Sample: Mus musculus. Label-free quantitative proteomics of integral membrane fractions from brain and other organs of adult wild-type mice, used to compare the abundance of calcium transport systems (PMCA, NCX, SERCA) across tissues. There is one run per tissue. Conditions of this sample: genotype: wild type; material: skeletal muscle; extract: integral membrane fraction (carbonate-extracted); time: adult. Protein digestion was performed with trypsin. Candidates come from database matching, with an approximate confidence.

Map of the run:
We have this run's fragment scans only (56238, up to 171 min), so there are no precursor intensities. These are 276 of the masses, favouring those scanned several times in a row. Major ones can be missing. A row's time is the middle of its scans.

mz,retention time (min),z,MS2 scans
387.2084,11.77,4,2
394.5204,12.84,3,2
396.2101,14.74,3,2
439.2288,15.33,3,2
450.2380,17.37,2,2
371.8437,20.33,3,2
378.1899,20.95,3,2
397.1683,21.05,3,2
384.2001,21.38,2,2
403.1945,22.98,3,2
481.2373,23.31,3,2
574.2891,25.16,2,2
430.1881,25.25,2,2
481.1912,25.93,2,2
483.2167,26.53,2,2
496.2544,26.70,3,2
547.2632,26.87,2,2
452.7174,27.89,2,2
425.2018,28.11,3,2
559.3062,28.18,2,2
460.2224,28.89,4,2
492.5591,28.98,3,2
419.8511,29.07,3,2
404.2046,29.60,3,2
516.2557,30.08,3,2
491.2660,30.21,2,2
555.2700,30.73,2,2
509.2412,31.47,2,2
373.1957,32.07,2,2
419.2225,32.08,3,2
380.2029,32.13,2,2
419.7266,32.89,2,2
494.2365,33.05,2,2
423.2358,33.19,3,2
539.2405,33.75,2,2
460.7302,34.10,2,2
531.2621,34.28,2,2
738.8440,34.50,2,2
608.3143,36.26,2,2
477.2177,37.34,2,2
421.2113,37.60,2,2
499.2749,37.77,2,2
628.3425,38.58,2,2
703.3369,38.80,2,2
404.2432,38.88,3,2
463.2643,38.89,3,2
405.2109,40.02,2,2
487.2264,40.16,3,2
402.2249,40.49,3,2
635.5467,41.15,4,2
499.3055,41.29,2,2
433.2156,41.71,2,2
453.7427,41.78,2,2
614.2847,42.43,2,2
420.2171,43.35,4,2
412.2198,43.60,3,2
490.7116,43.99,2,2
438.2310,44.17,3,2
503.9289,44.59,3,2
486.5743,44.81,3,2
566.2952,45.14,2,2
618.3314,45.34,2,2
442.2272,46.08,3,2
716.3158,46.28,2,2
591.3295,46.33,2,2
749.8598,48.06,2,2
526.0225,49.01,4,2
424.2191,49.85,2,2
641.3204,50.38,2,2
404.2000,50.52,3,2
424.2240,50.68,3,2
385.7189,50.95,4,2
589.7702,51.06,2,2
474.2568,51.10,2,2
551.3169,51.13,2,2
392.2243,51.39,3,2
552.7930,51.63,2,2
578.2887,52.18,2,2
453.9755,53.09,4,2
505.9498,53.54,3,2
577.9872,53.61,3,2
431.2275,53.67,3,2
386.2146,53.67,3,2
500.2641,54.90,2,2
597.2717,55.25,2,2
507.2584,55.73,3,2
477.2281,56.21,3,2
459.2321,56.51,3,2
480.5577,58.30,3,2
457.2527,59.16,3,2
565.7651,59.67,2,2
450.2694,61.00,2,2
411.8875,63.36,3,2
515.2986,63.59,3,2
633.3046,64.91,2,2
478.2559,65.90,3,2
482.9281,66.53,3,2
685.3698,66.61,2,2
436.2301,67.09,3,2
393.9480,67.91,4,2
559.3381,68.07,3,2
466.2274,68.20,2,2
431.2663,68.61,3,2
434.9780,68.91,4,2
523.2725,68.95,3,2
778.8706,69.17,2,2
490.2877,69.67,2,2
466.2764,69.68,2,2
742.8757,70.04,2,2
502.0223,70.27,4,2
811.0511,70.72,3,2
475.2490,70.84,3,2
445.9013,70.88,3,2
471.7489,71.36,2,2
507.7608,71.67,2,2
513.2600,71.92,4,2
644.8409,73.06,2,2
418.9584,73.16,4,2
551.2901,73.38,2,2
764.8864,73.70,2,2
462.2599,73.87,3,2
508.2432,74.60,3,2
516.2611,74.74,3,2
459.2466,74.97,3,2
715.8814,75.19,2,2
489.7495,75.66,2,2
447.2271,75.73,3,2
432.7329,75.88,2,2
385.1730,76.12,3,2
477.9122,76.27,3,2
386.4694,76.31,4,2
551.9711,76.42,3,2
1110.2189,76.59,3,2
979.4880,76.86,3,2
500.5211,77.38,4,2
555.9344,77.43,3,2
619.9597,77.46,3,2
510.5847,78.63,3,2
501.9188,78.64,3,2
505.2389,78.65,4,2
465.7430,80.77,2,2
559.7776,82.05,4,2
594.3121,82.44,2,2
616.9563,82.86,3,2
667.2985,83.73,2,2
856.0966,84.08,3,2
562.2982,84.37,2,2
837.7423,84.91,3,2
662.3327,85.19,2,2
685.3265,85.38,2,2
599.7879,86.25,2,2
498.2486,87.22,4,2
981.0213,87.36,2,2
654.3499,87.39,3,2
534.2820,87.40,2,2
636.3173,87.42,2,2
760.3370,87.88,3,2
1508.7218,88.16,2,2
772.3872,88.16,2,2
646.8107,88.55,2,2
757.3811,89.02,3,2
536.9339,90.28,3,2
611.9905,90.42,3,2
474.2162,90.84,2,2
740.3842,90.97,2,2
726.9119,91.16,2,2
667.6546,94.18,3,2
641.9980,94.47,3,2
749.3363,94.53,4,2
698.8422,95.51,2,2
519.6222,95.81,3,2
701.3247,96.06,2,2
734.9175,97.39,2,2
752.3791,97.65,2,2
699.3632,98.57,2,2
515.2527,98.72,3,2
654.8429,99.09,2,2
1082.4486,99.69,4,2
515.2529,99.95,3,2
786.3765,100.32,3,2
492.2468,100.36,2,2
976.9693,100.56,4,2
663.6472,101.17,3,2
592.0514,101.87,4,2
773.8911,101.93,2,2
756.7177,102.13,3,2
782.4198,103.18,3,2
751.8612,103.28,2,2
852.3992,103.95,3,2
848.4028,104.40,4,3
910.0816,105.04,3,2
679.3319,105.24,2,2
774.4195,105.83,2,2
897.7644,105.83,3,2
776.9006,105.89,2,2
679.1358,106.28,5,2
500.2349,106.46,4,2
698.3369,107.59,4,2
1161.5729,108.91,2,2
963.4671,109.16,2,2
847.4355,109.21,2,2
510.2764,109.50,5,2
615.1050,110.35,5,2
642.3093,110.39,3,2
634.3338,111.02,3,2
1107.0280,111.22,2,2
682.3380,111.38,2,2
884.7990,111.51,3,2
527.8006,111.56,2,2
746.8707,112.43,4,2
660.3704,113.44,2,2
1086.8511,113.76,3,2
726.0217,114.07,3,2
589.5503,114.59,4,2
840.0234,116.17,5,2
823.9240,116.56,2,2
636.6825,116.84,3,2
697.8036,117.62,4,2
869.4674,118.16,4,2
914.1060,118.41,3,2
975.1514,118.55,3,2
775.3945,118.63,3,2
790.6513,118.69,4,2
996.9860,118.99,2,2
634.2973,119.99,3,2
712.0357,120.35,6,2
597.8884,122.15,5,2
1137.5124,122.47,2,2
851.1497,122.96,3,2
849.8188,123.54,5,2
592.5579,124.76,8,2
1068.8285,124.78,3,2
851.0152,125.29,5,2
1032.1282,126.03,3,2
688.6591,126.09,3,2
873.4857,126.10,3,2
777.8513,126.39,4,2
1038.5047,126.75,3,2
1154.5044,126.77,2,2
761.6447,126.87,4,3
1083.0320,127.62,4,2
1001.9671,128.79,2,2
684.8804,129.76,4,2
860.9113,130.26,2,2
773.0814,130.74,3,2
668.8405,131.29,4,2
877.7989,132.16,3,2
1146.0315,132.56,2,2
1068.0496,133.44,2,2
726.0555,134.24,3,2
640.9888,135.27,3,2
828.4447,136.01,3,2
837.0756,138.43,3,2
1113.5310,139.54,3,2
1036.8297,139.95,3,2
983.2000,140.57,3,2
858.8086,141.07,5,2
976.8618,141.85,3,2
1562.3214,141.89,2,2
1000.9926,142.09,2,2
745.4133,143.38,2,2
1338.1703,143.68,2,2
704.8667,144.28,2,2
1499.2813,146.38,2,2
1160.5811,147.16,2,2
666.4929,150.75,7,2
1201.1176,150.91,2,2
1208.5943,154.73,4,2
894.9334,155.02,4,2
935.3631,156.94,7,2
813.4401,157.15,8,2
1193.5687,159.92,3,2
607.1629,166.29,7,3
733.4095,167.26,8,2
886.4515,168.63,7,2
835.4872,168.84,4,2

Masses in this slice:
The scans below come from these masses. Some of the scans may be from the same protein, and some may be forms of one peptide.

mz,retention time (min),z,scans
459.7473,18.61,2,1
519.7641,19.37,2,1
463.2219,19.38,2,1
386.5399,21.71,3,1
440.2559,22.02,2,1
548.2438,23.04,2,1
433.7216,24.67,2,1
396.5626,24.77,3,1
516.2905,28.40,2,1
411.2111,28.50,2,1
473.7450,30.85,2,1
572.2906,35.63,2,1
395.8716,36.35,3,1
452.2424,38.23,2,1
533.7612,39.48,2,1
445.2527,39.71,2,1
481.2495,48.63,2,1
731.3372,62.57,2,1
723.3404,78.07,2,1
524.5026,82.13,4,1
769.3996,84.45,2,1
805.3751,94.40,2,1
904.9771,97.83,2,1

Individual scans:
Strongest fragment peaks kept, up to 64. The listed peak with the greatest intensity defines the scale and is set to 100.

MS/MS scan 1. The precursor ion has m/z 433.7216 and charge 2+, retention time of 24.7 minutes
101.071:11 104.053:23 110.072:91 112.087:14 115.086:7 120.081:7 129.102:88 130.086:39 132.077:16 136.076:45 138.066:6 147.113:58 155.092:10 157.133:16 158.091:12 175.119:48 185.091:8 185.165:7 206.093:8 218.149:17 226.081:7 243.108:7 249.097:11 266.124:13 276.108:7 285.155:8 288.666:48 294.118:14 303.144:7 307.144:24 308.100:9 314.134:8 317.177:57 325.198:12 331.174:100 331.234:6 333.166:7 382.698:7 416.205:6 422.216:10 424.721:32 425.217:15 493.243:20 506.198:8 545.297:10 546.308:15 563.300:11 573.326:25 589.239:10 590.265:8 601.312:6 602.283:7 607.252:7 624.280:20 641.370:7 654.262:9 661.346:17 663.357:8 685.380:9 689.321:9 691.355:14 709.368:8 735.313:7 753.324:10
Fragment ions: y1 +K at 147.113; y5 at 573.326; b2 +[+27.9949]-QH at 294.118; b4 +PD at 506.198; b5 +T at 607.252; y1-H2O at 129.102; y1-NH3 at 130.086; b2-H2O at 276.108; b5-H2O at 589.239; a2 at 266.124; p-H2O++ at 424.721; p-NH3++ at 425.217; int PDT at 314.134; imm. Q at 101.071; imm. H at 110.072
Potential peptides:
#1 [+27.9949]-QHPDTLK - 0.40
#2 [+27.9949]-QHPDTIK - 0.40
Mass alone cannot separate the I and L versions.
Source protein: Nebulin (Neb, A0A571BF58)

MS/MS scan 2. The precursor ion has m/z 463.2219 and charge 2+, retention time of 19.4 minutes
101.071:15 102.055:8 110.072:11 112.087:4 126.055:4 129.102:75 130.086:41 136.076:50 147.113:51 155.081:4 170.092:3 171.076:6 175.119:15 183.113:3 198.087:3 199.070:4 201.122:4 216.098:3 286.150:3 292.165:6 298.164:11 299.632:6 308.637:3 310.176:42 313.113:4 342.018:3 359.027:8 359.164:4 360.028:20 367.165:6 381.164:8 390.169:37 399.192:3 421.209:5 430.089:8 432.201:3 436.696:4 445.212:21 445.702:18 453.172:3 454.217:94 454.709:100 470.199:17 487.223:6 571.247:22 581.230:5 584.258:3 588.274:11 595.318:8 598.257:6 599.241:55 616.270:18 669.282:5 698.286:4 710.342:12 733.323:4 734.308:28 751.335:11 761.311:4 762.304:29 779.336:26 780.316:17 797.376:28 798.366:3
Fragment ions: y1 +K at 147.113; y2 +Y at 310.176; y4 +RE at 595.318; y4++ at 298.164; y5 +D at 710.342; y6 +S at 797.376; y6++ at 399.192; b2 +QS at 216.098; b4 +DR at 487.223; b5 +E at 616.270; b5++ at 308.637; b6 +Y at 779.336; b6++ at 390.169; y1-H2O at 129.102; y1-NH3 at 130.086; y2-H2O at 292.165; y3-H2O at 421.209; b2-H2O at 198.087; b2-NH3 at 199.070; b3-H2O at 313.113; b4-NH3 at 470.199; b5-H2O at 598.257; b5-NH3 at 599.241; b5-H2O++ at 299.632; b6-NH3 at 762.304; b6-H2O++ at 381.164; a1 at 101.071; a5 at 588.274; a6 at 751.335; p-H2O++ at 454.217; p-NH3++ at 454.709; int RE at 286.150; imm. E at 102.055; imm. R-NH3 at 112.087; imm. Y at 136.076
Potential peptides:
#1 QSDREYK - 0.99
Source protein: Nebulin (Neb, A0A571BF58)

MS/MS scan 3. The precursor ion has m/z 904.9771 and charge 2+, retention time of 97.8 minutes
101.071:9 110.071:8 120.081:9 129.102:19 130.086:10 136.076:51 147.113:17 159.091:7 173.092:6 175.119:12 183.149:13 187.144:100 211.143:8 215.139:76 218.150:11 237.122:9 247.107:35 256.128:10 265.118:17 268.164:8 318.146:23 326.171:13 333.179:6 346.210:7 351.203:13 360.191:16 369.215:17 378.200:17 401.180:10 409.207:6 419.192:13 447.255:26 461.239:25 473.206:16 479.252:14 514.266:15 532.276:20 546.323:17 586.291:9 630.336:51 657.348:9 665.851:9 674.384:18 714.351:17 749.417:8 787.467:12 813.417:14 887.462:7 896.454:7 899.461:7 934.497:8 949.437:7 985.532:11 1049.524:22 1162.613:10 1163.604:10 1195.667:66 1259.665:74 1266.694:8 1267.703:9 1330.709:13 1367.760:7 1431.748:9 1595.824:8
Fragment ions: y1 +K at 147.113; y2 +A at 218.150; y3 +Q at 346.210; y4 +T at 447.255; y5 +V at 546.323; y6 +Q at 674.384; y7 +I at 787.467; y8 +M[+15.9949] at 934.497; y9 +D at 1049.524; y10 +L at 1162.613; y11 +P at 1259.665; y11++ at 630.336; y12 +A at 1330.709; y12++ at 665.851; y13 +T at 1431.748; b2 +TI at 215.139; b3 +Y at 378.200; b4 +T at 479.252; y1-H2O at 129.102; y1-NH3 at 130.086; y6-NH3 at 657.348; y9-CH4SO at 985.532; y11-CH4SO at 1195.667; y13-CH4SO at 1367.760; b3-H2O at 360.191; b4-H2O at 461.239; b5-H2O at 532.276; a2 at 187.144; p-NH3++ at 896.454; int TA at 173.092; int PL-CO at 183.149; int PL at 211.143; int YT-CO at 237.122; int YT-H2O at 247.107; int YT at 265.118; int PLD at 326.171; int PLDM[+15.9949] at 473.206; int PLDM[+15.9949]I at 586.291; int PLDM[+15.9949]IQ at 714.351; imm. Q at 101.071; imm. Y at 136.076
Potential peptides:
#1 TIYTAPLDM[+15.9949]IQVTQAK - 0.99
Source protein: Nebulin (Neb, A0A571BF58)

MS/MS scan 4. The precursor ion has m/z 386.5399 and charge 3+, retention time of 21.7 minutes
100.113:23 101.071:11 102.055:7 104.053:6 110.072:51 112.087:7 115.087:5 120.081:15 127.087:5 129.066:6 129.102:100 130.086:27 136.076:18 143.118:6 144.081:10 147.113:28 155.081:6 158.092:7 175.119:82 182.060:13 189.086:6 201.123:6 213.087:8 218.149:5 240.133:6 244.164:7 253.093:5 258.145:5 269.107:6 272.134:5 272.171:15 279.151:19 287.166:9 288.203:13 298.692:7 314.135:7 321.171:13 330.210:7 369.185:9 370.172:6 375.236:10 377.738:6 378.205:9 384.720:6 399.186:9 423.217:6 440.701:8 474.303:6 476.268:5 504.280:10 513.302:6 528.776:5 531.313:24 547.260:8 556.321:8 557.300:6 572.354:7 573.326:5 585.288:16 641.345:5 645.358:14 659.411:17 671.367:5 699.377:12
Fragment ions: y1 +K at 147.113; y4 +DTL at 476.268; y5 +P at 573.326; y5++ at 287.166; b4 at 585.288; b6++ +PD at 399.186; y1-H2O at 129.102; y1-NH3 at 130.086; b7-H2O++ at 440.701; int PDT at 314.135; imm. Q at 101.071; imm. H at 110.072; imm. R-NH3 at 112.087; imm. Y at 136.076
Potential peptides:
#1 YRQHPDTLK - 0.50
#2 YRQHPDTIK - 0.50
Mass alone cannot separate the I and L versions.
Source protein: Nebulin (Neb, A0A571BF58)

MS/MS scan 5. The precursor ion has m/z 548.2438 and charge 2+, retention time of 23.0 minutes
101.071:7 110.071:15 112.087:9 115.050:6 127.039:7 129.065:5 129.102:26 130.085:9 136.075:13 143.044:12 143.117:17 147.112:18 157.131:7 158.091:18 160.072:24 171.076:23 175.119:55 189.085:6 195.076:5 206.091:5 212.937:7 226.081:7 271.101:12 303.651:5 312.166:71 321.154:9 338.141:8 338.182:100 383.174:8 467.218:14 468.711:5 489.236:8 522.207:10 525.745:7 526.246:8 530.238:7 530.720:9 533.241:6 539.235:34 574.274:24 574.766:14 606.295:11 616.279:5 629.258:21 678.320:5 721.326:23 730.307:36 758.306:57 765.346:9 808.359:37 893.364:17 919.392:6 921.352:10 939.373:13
Fragment ions: y1 +R at 175.119; y2 +Y at 338.182; y3 +E at 467.218; y4++ +R at 312.166; b1 +[+27.9949]-N at 143.044; b2 +Q at 271.101; b5 +SDR at 629.258; b6 +E at 758.306; b7 +Y at 921.352; y1-NH3 at 158.091; y2-NH3 at 321.154; y4-NH3 at 606.295; y4-NH3++ at 303.651; y5-NH3 at 721.326; y6-NH3 at 808.359; y7-NH3++ at 468.711; a1 at 115.050; a6 at 730.307; a7 at 893.364; p-H2O++ at 539.235; imm. Q at 101.071; imm. R-NH3 at 112.087; imm. Y at 136.075
Potential peptides:
#1 [+27.9949]-NQSDREYR - 0.90
Source protein: Nebulin (Neb, A0A571BF58)

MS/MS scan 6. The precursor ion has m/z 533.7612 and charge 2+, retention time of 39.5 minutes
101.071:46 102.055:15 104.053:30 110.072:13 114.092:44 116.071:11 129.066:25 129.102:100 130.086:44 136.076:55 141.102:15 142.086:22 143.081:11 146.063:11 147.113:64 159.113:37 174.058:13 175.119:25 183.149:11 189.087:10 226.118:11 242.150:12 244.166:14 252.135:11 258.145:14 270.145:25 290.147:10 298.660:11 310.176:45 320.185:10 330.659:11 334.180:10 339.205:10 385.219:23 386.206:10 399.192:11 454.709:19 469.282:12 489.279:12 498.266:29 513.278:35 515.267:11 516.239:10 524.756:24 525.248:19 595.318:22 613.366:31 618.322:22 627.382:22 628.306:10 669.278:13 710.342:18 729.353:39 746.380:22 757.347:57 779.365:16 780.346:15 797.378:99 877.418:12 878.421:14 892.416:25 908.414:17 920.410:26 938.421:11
Fragment ions: y1 +K at 147.113; y2 +Y at 310.176; y4 +RE at 595.318; y5 +D at 710.342; y6 +S at 797.378; y6++ at 399.192; b1 +[+27.9949]-I at 142.086; b2 +Q at 270.145; b5 +SDR at 628.306; b6 +E at 757.347; b7 +Y at 920.410; y1-H2O at 129.102; y1-NH3 at 130.086; y6-H2O at 779.365; y6-NH3 at 780.346; y7-NH3 at 908.414; y7-NH3++ at 454.709; b2-H2O at 252.135; a1 at 114.092; a2 at 242.150; a6 at 729.353; a7 at 892.416; p-H2O++ at 524.756; p-NH3++ at 525.248; imm. Q at 101.071; imm. E at 102.055; imm. Y at 136.076
Potential peptides:
#1 [+27.9949]-IQSDREYK - 0.45
#2 [+27.9949]-LQSDREYK - 0.45
Mass alone cannot separate the I and L versions.
Source protein: Nebulin (Neb, A0A571BF58)

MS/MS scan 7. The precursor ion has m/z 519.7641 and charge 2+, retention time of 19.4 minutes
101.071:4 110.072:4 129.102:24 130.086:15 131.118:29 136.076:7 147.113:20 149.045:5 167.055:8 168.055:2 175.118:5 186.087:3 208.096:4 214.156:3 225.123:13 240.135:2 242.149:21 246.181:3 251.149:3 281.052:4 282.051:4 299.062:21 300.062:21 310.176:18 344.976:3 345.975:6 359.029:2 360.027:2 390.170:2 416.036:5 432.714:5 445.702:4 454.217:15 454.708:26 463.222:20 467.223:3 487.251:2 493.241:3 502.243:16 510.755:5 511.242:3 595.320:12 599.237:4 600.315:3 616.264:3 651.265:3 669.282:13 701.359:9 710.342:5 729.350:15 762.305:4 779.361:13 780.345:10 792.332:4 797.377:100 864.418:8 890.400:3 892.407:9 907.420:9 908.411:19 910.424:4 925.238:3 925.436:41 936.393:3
Fragment ions: y1 +K at 147.113; y2 +Y at 310.176; y4 +RE at 595.320; y5 +D at 710.342; y6 +S at 797.377; y7 +Q at 925.436; y7++ at 463.222; b2 +IQ at 242.149; b5 +SDR at 600.315; b6 +E at 729.350; b7 +Y at 892.407; y1-H2O at 129.102; y1-NH3 at 130.086; y6-H2O at 779.361; y6-NH3 at 780.345; y7-H2O at 907.420; y7-NH3 at 908.411; y7-H2O++ at 454.217; y7-NH3++ at 454.708; b2-NH3 at 225.123; a2 at 214.156; a6 at 701.359; a7 at 864.418; p-H2O++ at 510.755; imm. Q at 101.071; imm. Y at 136.076
Potential peptides:
#1 IQSDREYK - 0.50
#2 LQSDREYK - 0.50
Mass alone cannot separate the I and L versions.
Source protein: Nebulin (Neb, A0A571BF58)

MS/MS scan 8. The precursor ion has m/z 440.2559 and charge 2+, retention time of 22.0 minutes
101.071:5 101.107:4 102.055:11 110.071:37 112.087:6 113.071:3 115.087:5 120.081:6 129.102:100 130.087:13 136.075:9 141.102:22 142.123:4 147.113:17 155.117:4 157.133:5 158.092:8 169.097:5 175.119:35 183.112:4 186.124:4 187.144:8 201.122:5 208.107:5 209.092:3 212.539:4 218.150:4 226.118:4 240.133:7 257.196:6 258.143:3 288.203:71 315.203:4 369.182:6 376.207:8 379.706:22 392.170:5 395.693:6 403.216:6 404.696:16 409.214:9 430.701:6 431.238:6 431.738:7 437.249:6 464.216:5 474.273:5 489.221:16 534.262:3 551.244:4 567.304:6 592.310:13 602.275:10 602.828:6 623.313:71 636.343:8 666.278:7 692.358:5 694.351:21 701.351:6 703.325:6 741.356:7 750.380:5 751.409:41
Fragment ions: y1 +R at 175.119; y2 +L at 288.203; y5 +GYD at 623.313; y6 +K at 751.409; y6++ at 376.207; b2 +KK at 257.196; b5 +GYD at 592.310; y1-NH3 at 158.092; a1 at 101.107; p-NH3++ at 431.738; int KGYD at 464.216; imm. R-NH3 at 112.087; imm. Y at 136.075
Potential peptides:
#1 KKGYDLR - 0.90
Source protein: Nebulin (Neb, A0A571BF58)

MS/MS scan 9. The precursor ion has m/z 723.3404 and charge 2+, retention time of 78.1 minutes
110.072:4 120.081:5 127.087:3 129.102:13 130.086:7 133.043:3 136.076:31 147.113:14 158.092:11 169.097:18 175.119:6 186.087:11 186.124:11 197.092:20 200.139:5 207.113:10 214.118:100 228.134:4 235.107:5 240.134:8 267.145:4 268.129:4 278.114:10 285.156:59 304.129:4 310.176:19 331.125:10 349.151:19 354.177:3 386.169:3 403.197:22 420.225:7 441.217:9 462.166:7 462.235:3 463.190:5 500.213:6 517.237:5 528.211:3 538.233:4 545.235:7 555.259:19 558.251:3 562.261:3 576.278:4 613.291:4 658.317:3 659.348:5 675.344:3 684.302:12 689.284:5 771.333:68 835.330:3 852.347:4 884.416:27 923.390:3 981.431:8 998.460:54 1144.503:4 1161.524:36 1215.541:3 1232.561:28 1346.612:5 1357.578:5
Fragment ions: y1 +K at 147.113; y2 +Y at 310.176; y3 +M at 441.217; y4 +N at 555.259; y5 +E at 684.302; y6 +S at 771.333; y6++ at 386.169; y7 +I at 884.416; y8 +N at 998.460; y9 +Y at 1161.524; y10 +A at 1232.561; y11 +N at 1346.612; b2 +VN at 214.118; b3 +A at 285.156; b5 +YN at 562.261; b6 +I at 675.344; y1-H2O at 129.102; y1-NH3 at 130.086; y4-NH3 at 538.233; y8-NH3 at 981.431; y9-NH3 at 1144.503; y10-NH3 at 1215.541; b2-NH3 at 197.092; b3-H2O at 267.145; b3-NH3 at 268.129; b5-NH3 at 545.235; b6-NH3 at 658.317; a2 at 186.124; int NA-CO at 158.092; int NA at 186.087; int NI-CO at 200.139; int AY-CO at 207.113; int NI at 228.134; int AY at 235.107; int YN at 278.114; int SEN at 331.125; int NAY at 349.151; int SENM at 462.166; int AYNI at 462.235; int NAYN at 463.190; imm. Y at 136.076
Potential peptides:
#1 VNAYNISENMYK - 0.99
Source protein: Nebulin (Neb, A0A571BF58)

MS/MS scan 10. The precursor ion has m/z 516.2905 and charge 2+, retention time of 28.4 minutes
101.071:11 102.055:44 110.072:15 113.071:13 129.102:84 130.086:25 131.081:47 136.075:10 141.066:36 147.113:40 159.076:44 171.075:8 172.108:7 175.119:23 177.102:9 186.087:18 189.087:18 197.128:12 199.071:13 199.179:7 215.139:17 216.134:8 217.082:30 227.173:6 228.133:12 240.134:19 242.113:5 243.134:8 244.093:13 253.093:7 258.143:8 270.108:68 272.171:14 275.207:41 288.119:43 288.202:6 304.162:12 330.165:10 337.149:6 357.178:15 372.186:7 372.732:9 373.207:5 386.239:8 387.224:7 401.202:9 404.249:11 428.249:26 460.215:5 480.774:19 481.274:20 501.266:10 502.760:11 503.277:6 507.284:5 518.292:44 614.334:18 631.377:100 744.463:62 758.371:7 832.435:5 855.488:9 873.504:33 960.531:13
Fragment ions: y1 +K at 147.113; y2 +K at 275.207; y3 +E at 404.249; y4 +N at 518.292; y5 +L at 631.377; y6 +I at 744.463; y6++ at 372.732; y7 +E at 873.504; y8 +S at 960.531; y8++ at 480.774; b2 +AS at 159.076; b3 +E at 288.119; b4 +I at 401.202; y1-H2O at 129.102; y1-NH3 at 130.086; y3-H2O at 386.239; y3-NH3 at 387.224; y4-NH3 at 501.266; y7-H2O at 855.488; y7-H2O++ at 428.249; b2-H2O at 141.066; b3-H2O at 270.108; a2 at 131.081; a4 at 373.207; p-H2O++ at 507.284; int SE-CO at 189.087; int SE-H2O at 199.071; int IL-CO at 199.179; int EI-CO at 215.139; int SE at 217.082; int IL at 227.173; int LN at 228.133; int EK-H2O at 240.134; int EI at 243.134; int NE at 244.093; int EK at 258.143; int SEI at 330.165; int LNE at 357.178; int NEK at 372.186; imm. E at 102.055; y8++ 13C at 481.274
Potential peptides:
#1 ASEILNEKK - 0.99
Source protein: Nebulin (Neb, A0A571BF58)

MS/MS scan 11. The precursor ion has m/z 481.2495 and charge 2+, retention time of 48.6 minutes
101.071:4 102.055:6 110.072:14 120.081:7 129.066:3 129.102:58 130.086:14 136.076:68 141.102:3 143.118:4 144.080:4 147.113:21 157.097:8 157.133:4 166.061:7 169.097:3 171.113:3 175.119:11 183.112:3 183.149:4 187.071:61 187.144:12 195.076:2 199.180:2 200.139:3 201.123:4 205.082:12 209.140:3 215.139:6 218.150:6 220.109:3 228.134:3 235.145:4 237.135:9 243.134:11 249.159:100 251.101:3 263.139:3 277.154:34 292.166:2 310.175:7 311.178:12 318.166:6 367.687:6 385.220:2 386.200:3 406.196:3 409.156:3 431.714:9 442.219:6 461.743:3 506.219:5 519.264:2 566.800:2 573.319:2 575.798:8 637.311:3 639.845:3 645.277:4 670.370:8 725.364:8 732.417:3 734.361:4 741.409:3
Fragment ions: y1 +K at 147.113; y2 +A at 218.150; y6 at 725.364; y7++ +H at 431.714; b2 +VH at 237.135; b5 +YMN at 645.277; y1-H2O at 129.102; y1-NH3 at 130.086; y2-H2O at 200.139; y2-NH3 at 201.123; a2 at 209.140; int YMN at 409.156; imm. H at 110.072; imm. Y at 136.076
Potential peptides:
#1 VHYMNVAK - 0.75
Source protein: Nebulin (Neb, A0A571BF58), if the peptide is right

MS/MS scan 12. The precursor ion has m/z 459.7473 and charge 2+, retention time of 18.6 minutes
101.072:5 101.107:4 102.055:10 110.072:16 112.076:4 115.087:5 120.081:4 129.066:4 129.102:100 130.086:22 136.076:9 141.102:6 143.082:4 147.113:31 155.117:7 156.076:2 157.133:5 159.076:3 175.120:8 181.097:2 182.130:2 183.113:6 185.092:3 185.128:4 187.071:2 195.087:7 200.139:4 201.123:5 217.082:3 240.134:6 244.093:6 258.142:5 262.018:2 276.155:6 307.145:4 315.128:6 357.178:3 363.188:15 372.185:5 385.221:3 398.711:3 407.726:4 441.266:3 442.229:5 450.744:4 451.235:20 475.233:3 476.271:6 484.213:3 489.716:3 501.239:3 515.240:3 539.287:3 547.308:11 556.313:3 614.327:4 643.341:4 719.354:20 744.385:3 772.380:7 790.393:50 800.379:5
Fragment ions: y1 +K at 147.113; y2 +E at 276.155; y3 +S at 363.188; y4 +L at 476.271; y5 +A at 547.308; y7 +GD at 719.354; y8 +A at 790.393; b2 +KA at 200.139; b4 +GD at 372.185; b6 +AL at 556.313; b7 +S at 643.341; b8 +E at 772.380; y1-H2O at 129.102; y1-NH3 at 130.086; y2-H2O at 258.142; b2-H2O at 182.130; b2-NH3 at 183.113; b3-NH3 at 240.134; b6-NH3 at 539.287; a1 at 101.107; a8 at 744.385; p-H2O++ at 450.744; p-NH3++ at 451.235; int AG-CO at 101.072; int AG at 129.066; int AL-CO at 157.133; int DA-CO at 159.076; int AL at 185.128; int DA at 187.071; int LS at 201.123; int SE at 217.082; int AGD at 244.093; int AGDA at 315.128; int GDAL at 357.178; imm. E at 102.055
Potential peptides:
#1 KAGDALSEK - 0.99
Source protein: Nebulin (Neb, A0A571BF58)

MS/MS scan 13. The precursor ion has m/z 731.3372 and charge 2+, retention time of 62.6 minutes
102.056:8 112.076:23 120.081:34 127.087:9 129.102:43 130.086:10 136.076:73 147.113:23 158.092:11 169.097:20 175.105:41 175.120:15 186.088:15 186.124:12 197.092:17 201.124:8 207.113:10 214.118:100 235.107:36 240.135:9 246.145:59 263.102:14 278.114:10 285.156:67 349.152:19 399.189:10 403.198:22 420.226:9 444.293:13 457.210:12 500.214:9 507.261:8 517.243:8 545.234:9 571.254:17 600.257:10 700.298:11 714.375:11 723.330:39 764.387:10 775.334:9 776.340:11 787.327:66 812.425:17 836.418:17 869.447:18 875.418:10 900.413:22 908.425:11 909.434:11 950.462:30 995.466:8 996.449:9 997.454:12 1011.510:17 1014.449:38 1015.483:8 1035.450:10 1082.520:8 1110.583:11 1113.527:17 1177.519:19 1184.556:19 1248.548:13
Relative to scan 9, the neutral mass is about 15.99 Da heavier. The peaks in common include that scan's b2, b3 and y1. Moved by the same mass: that scan's y3 to 457.210, y4 to 571.254, y5 to 700.298, y6 to 787.327, y7 to 900.413.
Fragment ions: y1 +K at 147.113; y3 +M[+15.9949]Y at 457.210; y4 +N at 571.254; y5 +E at 700.298; y6 +S at 787.327; y7 +I at 900.413; y8 +N at 1014.449; y9 +Y at 1177.519; y10 +A at 1248.548; b2 +VN at 214.118; b3 +A at 285.156; y1-H2O at 129.102; y1-NH3 at 130.086; y6-CH4SO at 723.330; y7-CH4SO at 836.418; y8-CH4SO at 950.462; y8-H2O at 996.449; y9-CH4SO at 1113.527; y10-CH4SO at 1184.556; b2-NH3 at 197.092; b5-NH3 at 545.234; a2 at 186.124; int NA-CO at 158.092; int NA at 186.088; int IS at 201.124; int AY-CO at 207.113; int AY at 235.107; int YN at 278.114; int NAY at 349.152; imm. E at 102.056; imm. Y at 136.076
Potential peptides:
#1 VNAYNISENM[+15.9949]YK - 0.99
Source protein: Nebulin (Neb, A0A571BF58)

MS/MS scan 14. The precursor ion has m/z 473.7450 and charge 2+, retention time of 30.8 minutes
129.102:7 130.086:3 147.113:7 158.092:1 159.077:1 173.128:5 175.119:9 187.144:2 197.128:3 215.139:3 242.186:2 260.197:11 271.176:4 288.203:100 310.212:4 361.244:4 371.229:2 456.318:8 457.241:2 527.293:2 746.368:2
Fragment ions: no assignments
Potential peptides: no reliable match

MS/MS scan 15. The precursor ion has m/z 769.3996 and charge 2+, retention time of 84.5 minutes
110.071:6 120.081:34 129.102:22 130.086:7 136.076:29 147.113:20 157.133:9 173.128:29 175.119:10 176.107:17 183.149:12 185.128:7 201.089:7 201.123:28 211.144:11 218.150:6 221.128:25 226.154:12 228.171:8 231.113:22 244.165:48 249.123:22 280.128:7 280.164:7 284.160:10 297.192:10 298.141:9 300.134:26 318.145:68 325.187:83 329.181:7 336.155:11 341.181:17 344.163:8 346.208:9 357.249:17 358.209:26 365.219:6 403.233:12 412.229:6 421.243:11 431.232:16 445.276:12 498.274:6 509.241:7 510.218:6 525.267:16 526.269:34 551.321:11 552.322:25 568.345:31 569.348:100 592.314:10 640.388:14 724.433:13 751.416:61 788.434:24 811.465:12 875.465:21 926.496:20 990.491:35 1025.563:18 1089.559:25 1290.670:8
Fragment ions: y1 +K at 147.113; y2 +A at 218.150; y3 +Q at 346.208; y4 +V at 445.276; y5 +M[+15.9949] at 592.314; y7 +PV at 788.434; y8 +S at 875.465; y9 +D at 990.491; y10 +V at 1089.559; b2 +FT at 249.123; b3 +S at 336.155; y1-H2O at 129.102; y1-NH3 at 130.086; y2-NH3 at 201.123; y3-NH3 at 329.181; y7-CH4SO at 724.433; y8-CH4SO at 811.465; y9-CH4SO at 926.496; y10-CH4SO at 1025.563; b2-H2O at 231.113; b3-H2O at 318.145; b4-H2O at 431.232; a2 at 221.128; int SPV at 284.160; int PVM[+15.9949] at 344.163; imm. F at 120.081
Potential peptides:
#1 FTSIVDSPVM[+15.9949]VQAK - 0.99
Source protein: Nebulin (Neb, A0A571BF58)

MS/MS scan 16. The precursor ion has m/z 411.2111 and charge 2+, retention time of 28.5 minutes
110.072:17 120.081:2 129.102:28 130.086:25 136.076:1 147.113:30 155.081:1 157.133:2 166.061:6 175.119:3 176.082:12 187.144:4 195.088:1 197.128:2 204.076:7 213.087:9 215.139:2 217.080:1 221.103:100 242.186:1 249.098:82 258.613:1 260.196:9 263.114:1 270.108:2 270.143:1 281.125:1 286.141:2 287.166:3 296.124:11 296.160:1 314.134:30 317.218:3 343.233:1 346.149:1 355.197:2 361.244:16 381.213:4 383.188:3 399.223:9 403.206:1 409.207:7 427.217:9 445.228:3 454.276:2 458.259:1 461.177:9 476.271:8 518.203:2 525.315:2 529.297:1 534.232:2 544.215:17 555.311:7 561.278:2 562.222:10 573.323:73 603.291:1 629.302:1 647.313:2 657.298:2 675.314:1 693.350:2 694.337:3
Fragment ions: y1 +K at 147.113; y2 +L at 260.196; y3 +T at 361.244; y4 +D at 476.271; y5 +P at 573.323; y5++ at 287.166; b2 +[-17.0265]-QH at 249.098; b3 +P at 346.149; b4 +D at 461.177; b5 +T at 562.222; b6 +L at 675.314; y1-H2O at 129.102; y1-NH3 at 130.086; y2-H2O at 242.186; y3-H2O at 343.233; y4-H2O at 458.259; y5-H2O at 555.311; y6-NH3 at 693.350; b5-H2O at 544.215; b6-H2O at 657.298; a2 at 221.103; a5 at 534.232; a6 at 647.313; int TL-CO at 187.144; int TL-H2O at 197.128; int PD at 213.087; int TL at 215.139; int DT at 217.080; int PDT-H2O at 296.124; int PDT at 314.134; int PDTL at 427.217; imm. H at 110.072
Potential peptides:
#1 [-17.0265]-QHPDTLK - 0.50
#2 [-17.0265]-QHPDTIK - 0.50
Mass alone cannot separate the I and L versions.
Source protein: Nebulin (Neb, A0A571BF58)

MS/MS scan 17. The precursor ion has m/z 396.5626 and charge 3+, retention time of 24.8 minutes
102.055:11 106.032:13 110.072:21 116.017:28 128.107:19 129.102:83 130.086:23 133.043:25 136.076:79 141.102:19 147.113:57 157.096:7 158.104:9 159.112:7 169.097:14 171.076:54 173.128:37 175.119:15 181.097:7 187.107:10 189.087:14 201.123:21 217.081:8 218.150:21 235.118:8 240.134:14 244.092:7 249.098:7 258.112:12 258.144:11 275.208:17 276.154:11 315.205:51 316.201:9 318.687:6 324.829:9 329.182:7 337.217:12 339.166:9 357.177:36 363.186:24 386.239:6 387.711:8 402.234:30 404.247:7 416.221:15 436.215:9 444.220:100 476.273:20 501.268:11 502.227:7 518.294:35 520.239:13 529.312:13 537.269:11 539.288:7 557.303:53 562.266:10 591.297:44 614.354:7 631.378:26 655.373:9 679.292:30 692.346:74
Compared with scan 10, the neutral mass is about 156.10 Da heavier. Shared peaks include that scan's y1, y2, y3, y4 and y5. Shifted by that mass: scan 10's b3 to 444.220 (b4 here), b4 to 557.303 (b5 here).
Fragment ions: y1 +K at 147.113; y2 +K at 275.208; y3 +E at 404.247; y4 +N at 518.294; y5 +L at 631.378; b4 at 444.220; b5 +I at 557.303; y1-H2O at 129.102; y1-NH3 at 130.086; y3-H2O at 386.239; y4-NH3 at 501.268; y5-NH3 at 614.354; b5-H2O at 539.288; a5 at 529.312; int LNE-H2O at 339.166; int LNE at 357.177; imm. E at 102.055
Potential peptides:
#1 RASEILNEKK - 0.99
Source protein: Nebulin (Neb, A0A571BF58)

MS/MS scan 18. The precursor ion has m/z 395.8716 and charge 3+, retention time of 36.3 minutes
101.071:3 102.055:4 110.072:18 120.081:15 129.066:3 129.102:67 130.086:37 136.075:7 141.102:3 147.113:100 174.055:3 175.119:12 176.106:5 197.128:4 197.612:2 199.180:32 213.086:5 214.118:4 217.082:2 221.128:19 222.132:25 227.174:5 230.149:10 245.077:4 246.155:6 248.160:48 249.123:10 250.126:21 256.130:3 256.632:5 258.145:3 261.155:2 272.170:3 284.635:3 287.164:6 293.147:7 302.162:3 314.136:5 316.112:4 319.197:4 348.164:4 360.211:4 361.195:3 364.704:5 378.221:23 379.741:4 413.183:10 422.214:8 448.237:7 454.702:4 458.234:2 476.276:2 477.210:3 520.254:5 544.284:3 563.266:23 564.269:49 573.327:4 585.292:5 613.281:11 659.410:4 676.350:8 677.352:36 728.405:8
Fragment ions: y1 +K at 147.113; y4 +DTL at 476.276; y5 +P at 573.327; y5++ at 287.164; b2 +[+27.9949]-YR at 348.164; b4 +QH at 613.281; b6++ +PD at 413.183; b8++ +TL at 520.254; y1-H2O at 129.102; y1-NH3 at 130.086; b7-H2O++ at 454.702; a3 at 448.237; int PDT at 314.136; imm. Q at 101.071; imm. H at 110.072; imm. Y at 136.075
Potential peptides:
#1 [+27.9949]-YRQHPDTLK - 0.35
#2 [+27.9949]-YRQHPDTIK - 0.35
Mass alone cannot separate the I and L versions.
Source protein: Nebulin (Neb, A0A571BF58), if the peptide is right

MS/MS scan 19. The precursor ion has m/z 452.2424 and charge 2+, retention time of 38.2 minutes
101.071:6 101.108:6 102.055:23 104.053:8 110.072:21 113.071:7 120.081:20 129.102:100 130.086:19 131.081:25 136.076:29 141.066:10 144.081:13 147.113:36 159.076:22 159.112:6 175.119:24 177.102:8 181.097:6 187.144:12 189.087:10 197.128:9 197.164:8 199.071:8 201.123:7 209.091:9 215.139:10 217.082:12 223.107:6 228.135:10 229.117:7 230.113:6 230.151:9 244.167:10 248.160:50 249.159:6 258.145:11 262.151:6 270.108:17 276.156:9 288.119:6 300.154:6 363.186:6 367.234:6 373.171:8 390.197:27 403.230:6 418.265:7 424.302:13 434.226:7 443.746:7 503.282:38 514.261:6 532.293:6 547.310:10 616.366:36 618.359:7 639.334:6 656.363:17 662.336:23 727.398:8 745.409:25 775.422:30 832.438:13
Against scan 10, the neutral mass is about 128.10 Da lighter. Recurring here: scan 10's b2, b3 and y1. Shifted by that mass: scan 10's y3 to 276.156 (y2 here), y4 to 390.197 (y3 here), y5 to 503.282 (y4 here), y6 to 616.366 (y5 here), y7 to 745.409 (y6 here).
Fragment ions: y1 +K at 147.113; y2 +E at 276.156; y3 +N at 390.197; y4 +L at 503.282; y5 +I at 616.366; y6 +E at 745.409; y7 +S at 832.438; b2 +AS at 159.076; b3 +E at 288.119; y1-H2O at 129.102; y1-NH3 at 130.086; y2-H2O at 258.145; y3-NH3 at 373.171; y6-H2O at 727.398; b2-H2O at 141.066; b3-H2O at 270.108; a2 at 131.081; imm. K at 101.108; imm. E at 102.055
Potential peptides:
#1 ASEILNEK - 0.99
Source protein: Nebulin (Neb, A0A571BF58)
Likely also present: KLDLADTK, 2+, precursor 452.26. Ions: y2 at 248.160; y3 at 363.186; y4 at 434.226; y5 at 547.310; b6 at 656.363; y6 at 662.336; y7 at 775.422

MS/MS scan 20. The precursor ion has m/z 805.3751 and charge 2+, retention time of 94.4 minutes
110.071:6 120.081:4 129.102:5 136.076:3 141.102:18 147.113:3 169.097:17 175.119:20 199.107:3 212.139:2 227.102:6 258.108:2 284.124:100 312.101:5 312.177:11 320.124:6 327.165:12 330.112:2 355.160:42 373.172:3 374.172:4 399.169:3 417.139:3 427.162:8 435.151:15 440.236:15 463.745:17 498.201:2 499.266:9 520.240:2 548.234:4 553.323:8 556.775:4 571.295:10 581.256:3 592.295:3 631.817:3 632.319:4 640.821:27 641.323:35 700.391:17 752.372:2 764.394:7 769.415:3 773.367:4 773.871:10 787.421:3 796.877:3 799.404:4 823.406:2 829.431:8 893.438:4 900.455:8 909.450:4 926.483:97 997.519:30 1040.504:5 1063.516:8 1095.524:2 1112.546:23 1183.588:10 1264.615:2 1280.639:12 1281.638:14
Fragment ions: y1 +R at 175.119; y2 +H at 312.177; y3 +Q at 440.236; y4 +I at 553.323; y5 +F at 700.391; y6 +E at 829.431; y7 +P at 926.483; y7++ at 463.745; y8 +A at 997.519; y8++ at 499.266; y9 +D at 1112.546; y9++ at 556.775; y10 +A at 1183.588; y10++ at 592.295; y11 +P at 1280.639; y11++ at 640.821; b3 +C[+39.9949]SV at 330.112; b4 +P at 427.162; b5 +A at 498.201; y7-NH3 at 909.450; y9-NH3 at 1095.524; y11-H2O++ at 631.817; b3-H2O at 312.101; a4 at 399.169; int PA-CO at 141.102; int PA at 169.097; int PE-CO at 199.107; int PE at 227.102; int ADA at 258.108; int PAD at 284.124; int PADA at 355.160; int PEF at 374.172; int PADAPE at 581.256; int PEFIQH at 752.372; imm. H at 110.071; imm. F at 120.081; y11-H2O++ 13C at 632.319; y11++ 13C at 641.323; y11 13C at 1281.638
Potential peptides:
#1 C[+39.9949]SVPADAPEFIQHR - 0.70
Source protein: Nebulin (Neb, A0A571BF58), if the peptide is right

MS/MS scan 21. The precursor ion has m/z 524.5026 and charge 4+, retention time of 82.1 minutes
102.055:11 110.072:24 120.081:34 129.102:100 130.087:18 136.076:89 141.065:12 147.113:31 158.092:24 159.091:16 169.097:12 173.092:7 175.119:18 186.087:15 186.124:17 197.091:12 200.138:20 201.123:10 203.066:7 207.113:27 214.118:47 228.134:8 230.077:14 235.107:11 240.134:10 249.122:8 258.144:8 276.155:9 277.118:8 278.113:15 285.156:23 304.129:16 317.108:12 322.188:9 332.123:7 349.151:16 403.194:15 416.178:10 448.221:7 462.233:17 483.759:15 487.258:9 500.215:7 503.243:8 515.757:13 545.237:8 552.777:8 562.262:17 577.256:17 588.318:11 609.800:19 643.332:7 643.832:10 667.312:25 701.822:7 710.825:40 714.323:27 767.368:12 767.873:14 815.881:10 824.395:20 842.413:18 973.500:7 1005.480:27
Fragment ions: y1 +K at 147.113; y2 +E at 276.155; y3 +W at 462.233; y4 +D at 577.256; y5 +H at 714.323; y6 +K at 842.413; y7 +Y at 1005.480; y7++ at 503.243; y8++ +V at 552.777; y9++ +N at 609.800; y10++ +D at 667.312; y11++ +S at 710.825; y12++ +L at 767.368; y13++ +N at 824.395; b2 +VN at 214.118; b3 +A at 285.156; b4 +Y at 448.221; b5 +N at 562.262; y1-H2O at 129.102; y1-NH3 at 130.087; y2-H2O at 258.144; y5-NH3++ at 349.151; y11-H2O++ at 701.822; y13-NH3++ at 815.881; b2-NH3 at 197.091; b5-NH3 at 545.237; a2 at 186.124; int NA-CO at 158.092; int NA at 186.087; int NL-CO at 200.138; int LS at 201.123; int SD at 203.066; int AY-CO at 207.113; int NL at 228.134; int DN at 230.077; int AY at 235.107; int YN at 278.113; int SDN at 317.108; int SDNV at 416.178; imm. E at 102.055; imm. H at 110.072; imm. Y at 136.076; imm. W at 159.091; y12++ 13C at 767.873
Potential peptides:
#1 VNAYNLSDNVYKHDWEK - 0.99
Source protein: Nebulin (Neb, A0A571BF58)

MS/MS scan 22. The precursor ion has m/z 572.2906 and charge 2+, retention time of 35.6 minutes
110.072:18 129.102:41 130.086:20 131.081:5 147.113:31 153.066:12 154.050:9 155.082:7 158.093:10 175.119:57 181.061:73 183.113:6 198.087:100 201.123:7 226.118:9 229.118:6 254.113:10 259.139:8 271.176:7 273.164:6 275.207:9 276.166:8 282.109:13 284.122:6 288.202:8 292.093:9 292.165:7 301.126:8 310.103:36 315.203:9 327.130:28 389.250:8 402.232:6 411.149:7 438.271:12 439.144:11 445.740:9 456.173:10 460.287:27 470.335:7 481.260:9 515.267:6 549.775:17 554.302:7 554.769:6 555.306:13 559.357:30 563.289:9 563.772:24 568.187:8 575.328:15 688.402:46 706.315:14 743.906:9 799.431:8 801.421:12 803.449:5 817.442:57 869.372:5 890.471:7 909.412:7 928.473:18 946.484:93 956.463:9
Fragment ions: y1 +K at 147.113; y2 +K at 275.207; y3 +Y at 438.271; y4 +H at 575.328; y6 +DI at 803.449; y7 +S at 890.471; y7++ at 445.740; y8++ +A at 481.260; b3 +[-17.0265]-QAA at 254.113; b5 +SD at 456.173; b7 +IH at 706.315; b8 +Y at 869.372; y1-H2O at 129.102; y1-NH3 at 130.086; b5-NH3 at 439.144; a2 at 155.082; a3 at 226.118; p-H2O++ at 563.289; p-NH3++ at 563.772; imm. H at 110.072
Potential peptides:
#1 [-17.0265]-QAASDIHYKK - 0.99
Source protein: Nebulin (Neb, A0A571BF58)

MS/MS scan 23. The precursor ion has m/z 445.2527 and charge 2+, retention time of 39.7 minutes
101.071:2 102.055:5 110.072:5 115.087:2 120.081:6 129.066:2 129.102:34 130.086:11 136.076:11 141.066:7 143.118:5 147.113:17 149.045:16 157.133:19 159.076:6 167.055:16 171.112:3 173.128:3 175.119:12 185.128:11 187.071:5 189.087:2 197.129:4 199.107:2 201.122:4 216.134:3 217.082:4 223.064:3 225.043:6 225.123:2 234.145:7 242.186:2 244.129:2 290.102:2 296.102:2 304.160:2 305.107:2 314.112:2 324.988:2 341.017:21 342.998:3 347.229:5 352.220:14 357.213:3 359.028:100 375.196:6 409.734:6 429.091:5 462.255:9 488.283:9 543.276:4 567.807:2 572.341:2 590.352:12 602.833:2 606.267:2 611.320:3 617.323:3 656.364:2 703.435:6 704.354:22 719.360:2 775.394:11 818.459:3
Fragment ions: y1 +K at 147.113; y2 +S at 234.145; y3 +L at 347.229; y4 +D at 462.255; y5 +K at 590.352; y6 +L at 703.435; y6++ at 352.220; y7 +D at 818.459; y7++ at 409.734; b2 +AD at 187.071; b5 +LKD at 543.276; b6 +L at 656.364; y1-H2O at 129.102; y1-NH3 at 130.086; y2-H2O at 216.134; y5-H2O at 572.341; a2 at 159.076; int DLK at 357.213
Potential peptides:
#1 ADLKDLSK - 0.99
Source protein: Nebulin (Neb, A0A571BF58)

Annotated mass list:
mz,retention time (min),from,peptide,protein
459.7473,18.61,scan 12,KAGDALSEK,Neb
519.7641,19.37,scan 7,IQSDREYK (I or L uncertain),Neb
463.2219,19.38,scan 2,QSDREYK,Neb
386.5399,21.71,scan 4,YRQHPDTLK (I or L uncertain),Neb
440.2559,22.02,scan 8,KKGYDLR,Neb
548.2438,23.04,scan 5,[+27.9949]-NQSDREYR,Neb
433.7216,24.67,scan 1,[+27.9949]-QHPDTLK (I or L uncertain),Neb
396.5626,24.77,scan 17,RASEILNEKK,Neb
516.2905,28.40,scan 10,ASEILNEKK,Neb
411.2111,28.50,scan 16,[-17.0265]-QHPDTLK (I or L uncertain),Neb
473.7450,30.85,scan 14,not assigned,-
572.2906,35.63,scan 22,[-17.0265]-QAASDIHYKK,Neb
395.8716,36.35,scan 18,[+27.9949]-YRQHPDTLK (only a guess),"Neb, if the peptide is right"
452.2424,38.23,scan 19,ASEILNEK,Neb
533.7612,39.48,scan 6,[+27.9949]-IQSDREYK (I or L uncertain),Neb
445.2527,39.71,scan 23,ADLKDLSK,Neb
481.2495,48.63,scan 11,VHYMNVAK (uncertain),"Neb, if the peptide is right"
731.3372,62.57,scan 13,VNAYNISENM[+15.9949]YK,Neb
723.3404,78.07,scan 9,VNAYNISENMYK,Neb
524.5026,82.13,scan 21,VNAYNLSDNVYKHDWEK,Neb
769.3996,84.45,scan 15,FTSIVDSPVM[+15.9949]VQAK,Neb
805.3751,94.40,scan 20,C[+39.9949]SVPADAPEFIQHR (uncertain),"Neb, if the peptide is right"
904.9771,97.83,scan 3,TIYTAPLDM[+15.9949]IQVTQAK,Neb

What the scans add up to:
- Scans 1, 2, 3, 4, 5, 6, 7, 8, 9, 10, 12, 13, 15, 16, 17, 19, 21, 22 and 23: 16 peptides of Nebulin (Neb, A0A571BF58). These scans cover residues 793-809, 871-878, 886-901, 969-987, 1037-1062, 1076-1085, 1115-1122, 1213-1221 and 1232-1245 of its 7523 residues. Scans 11, 18 and 20 may belong here too.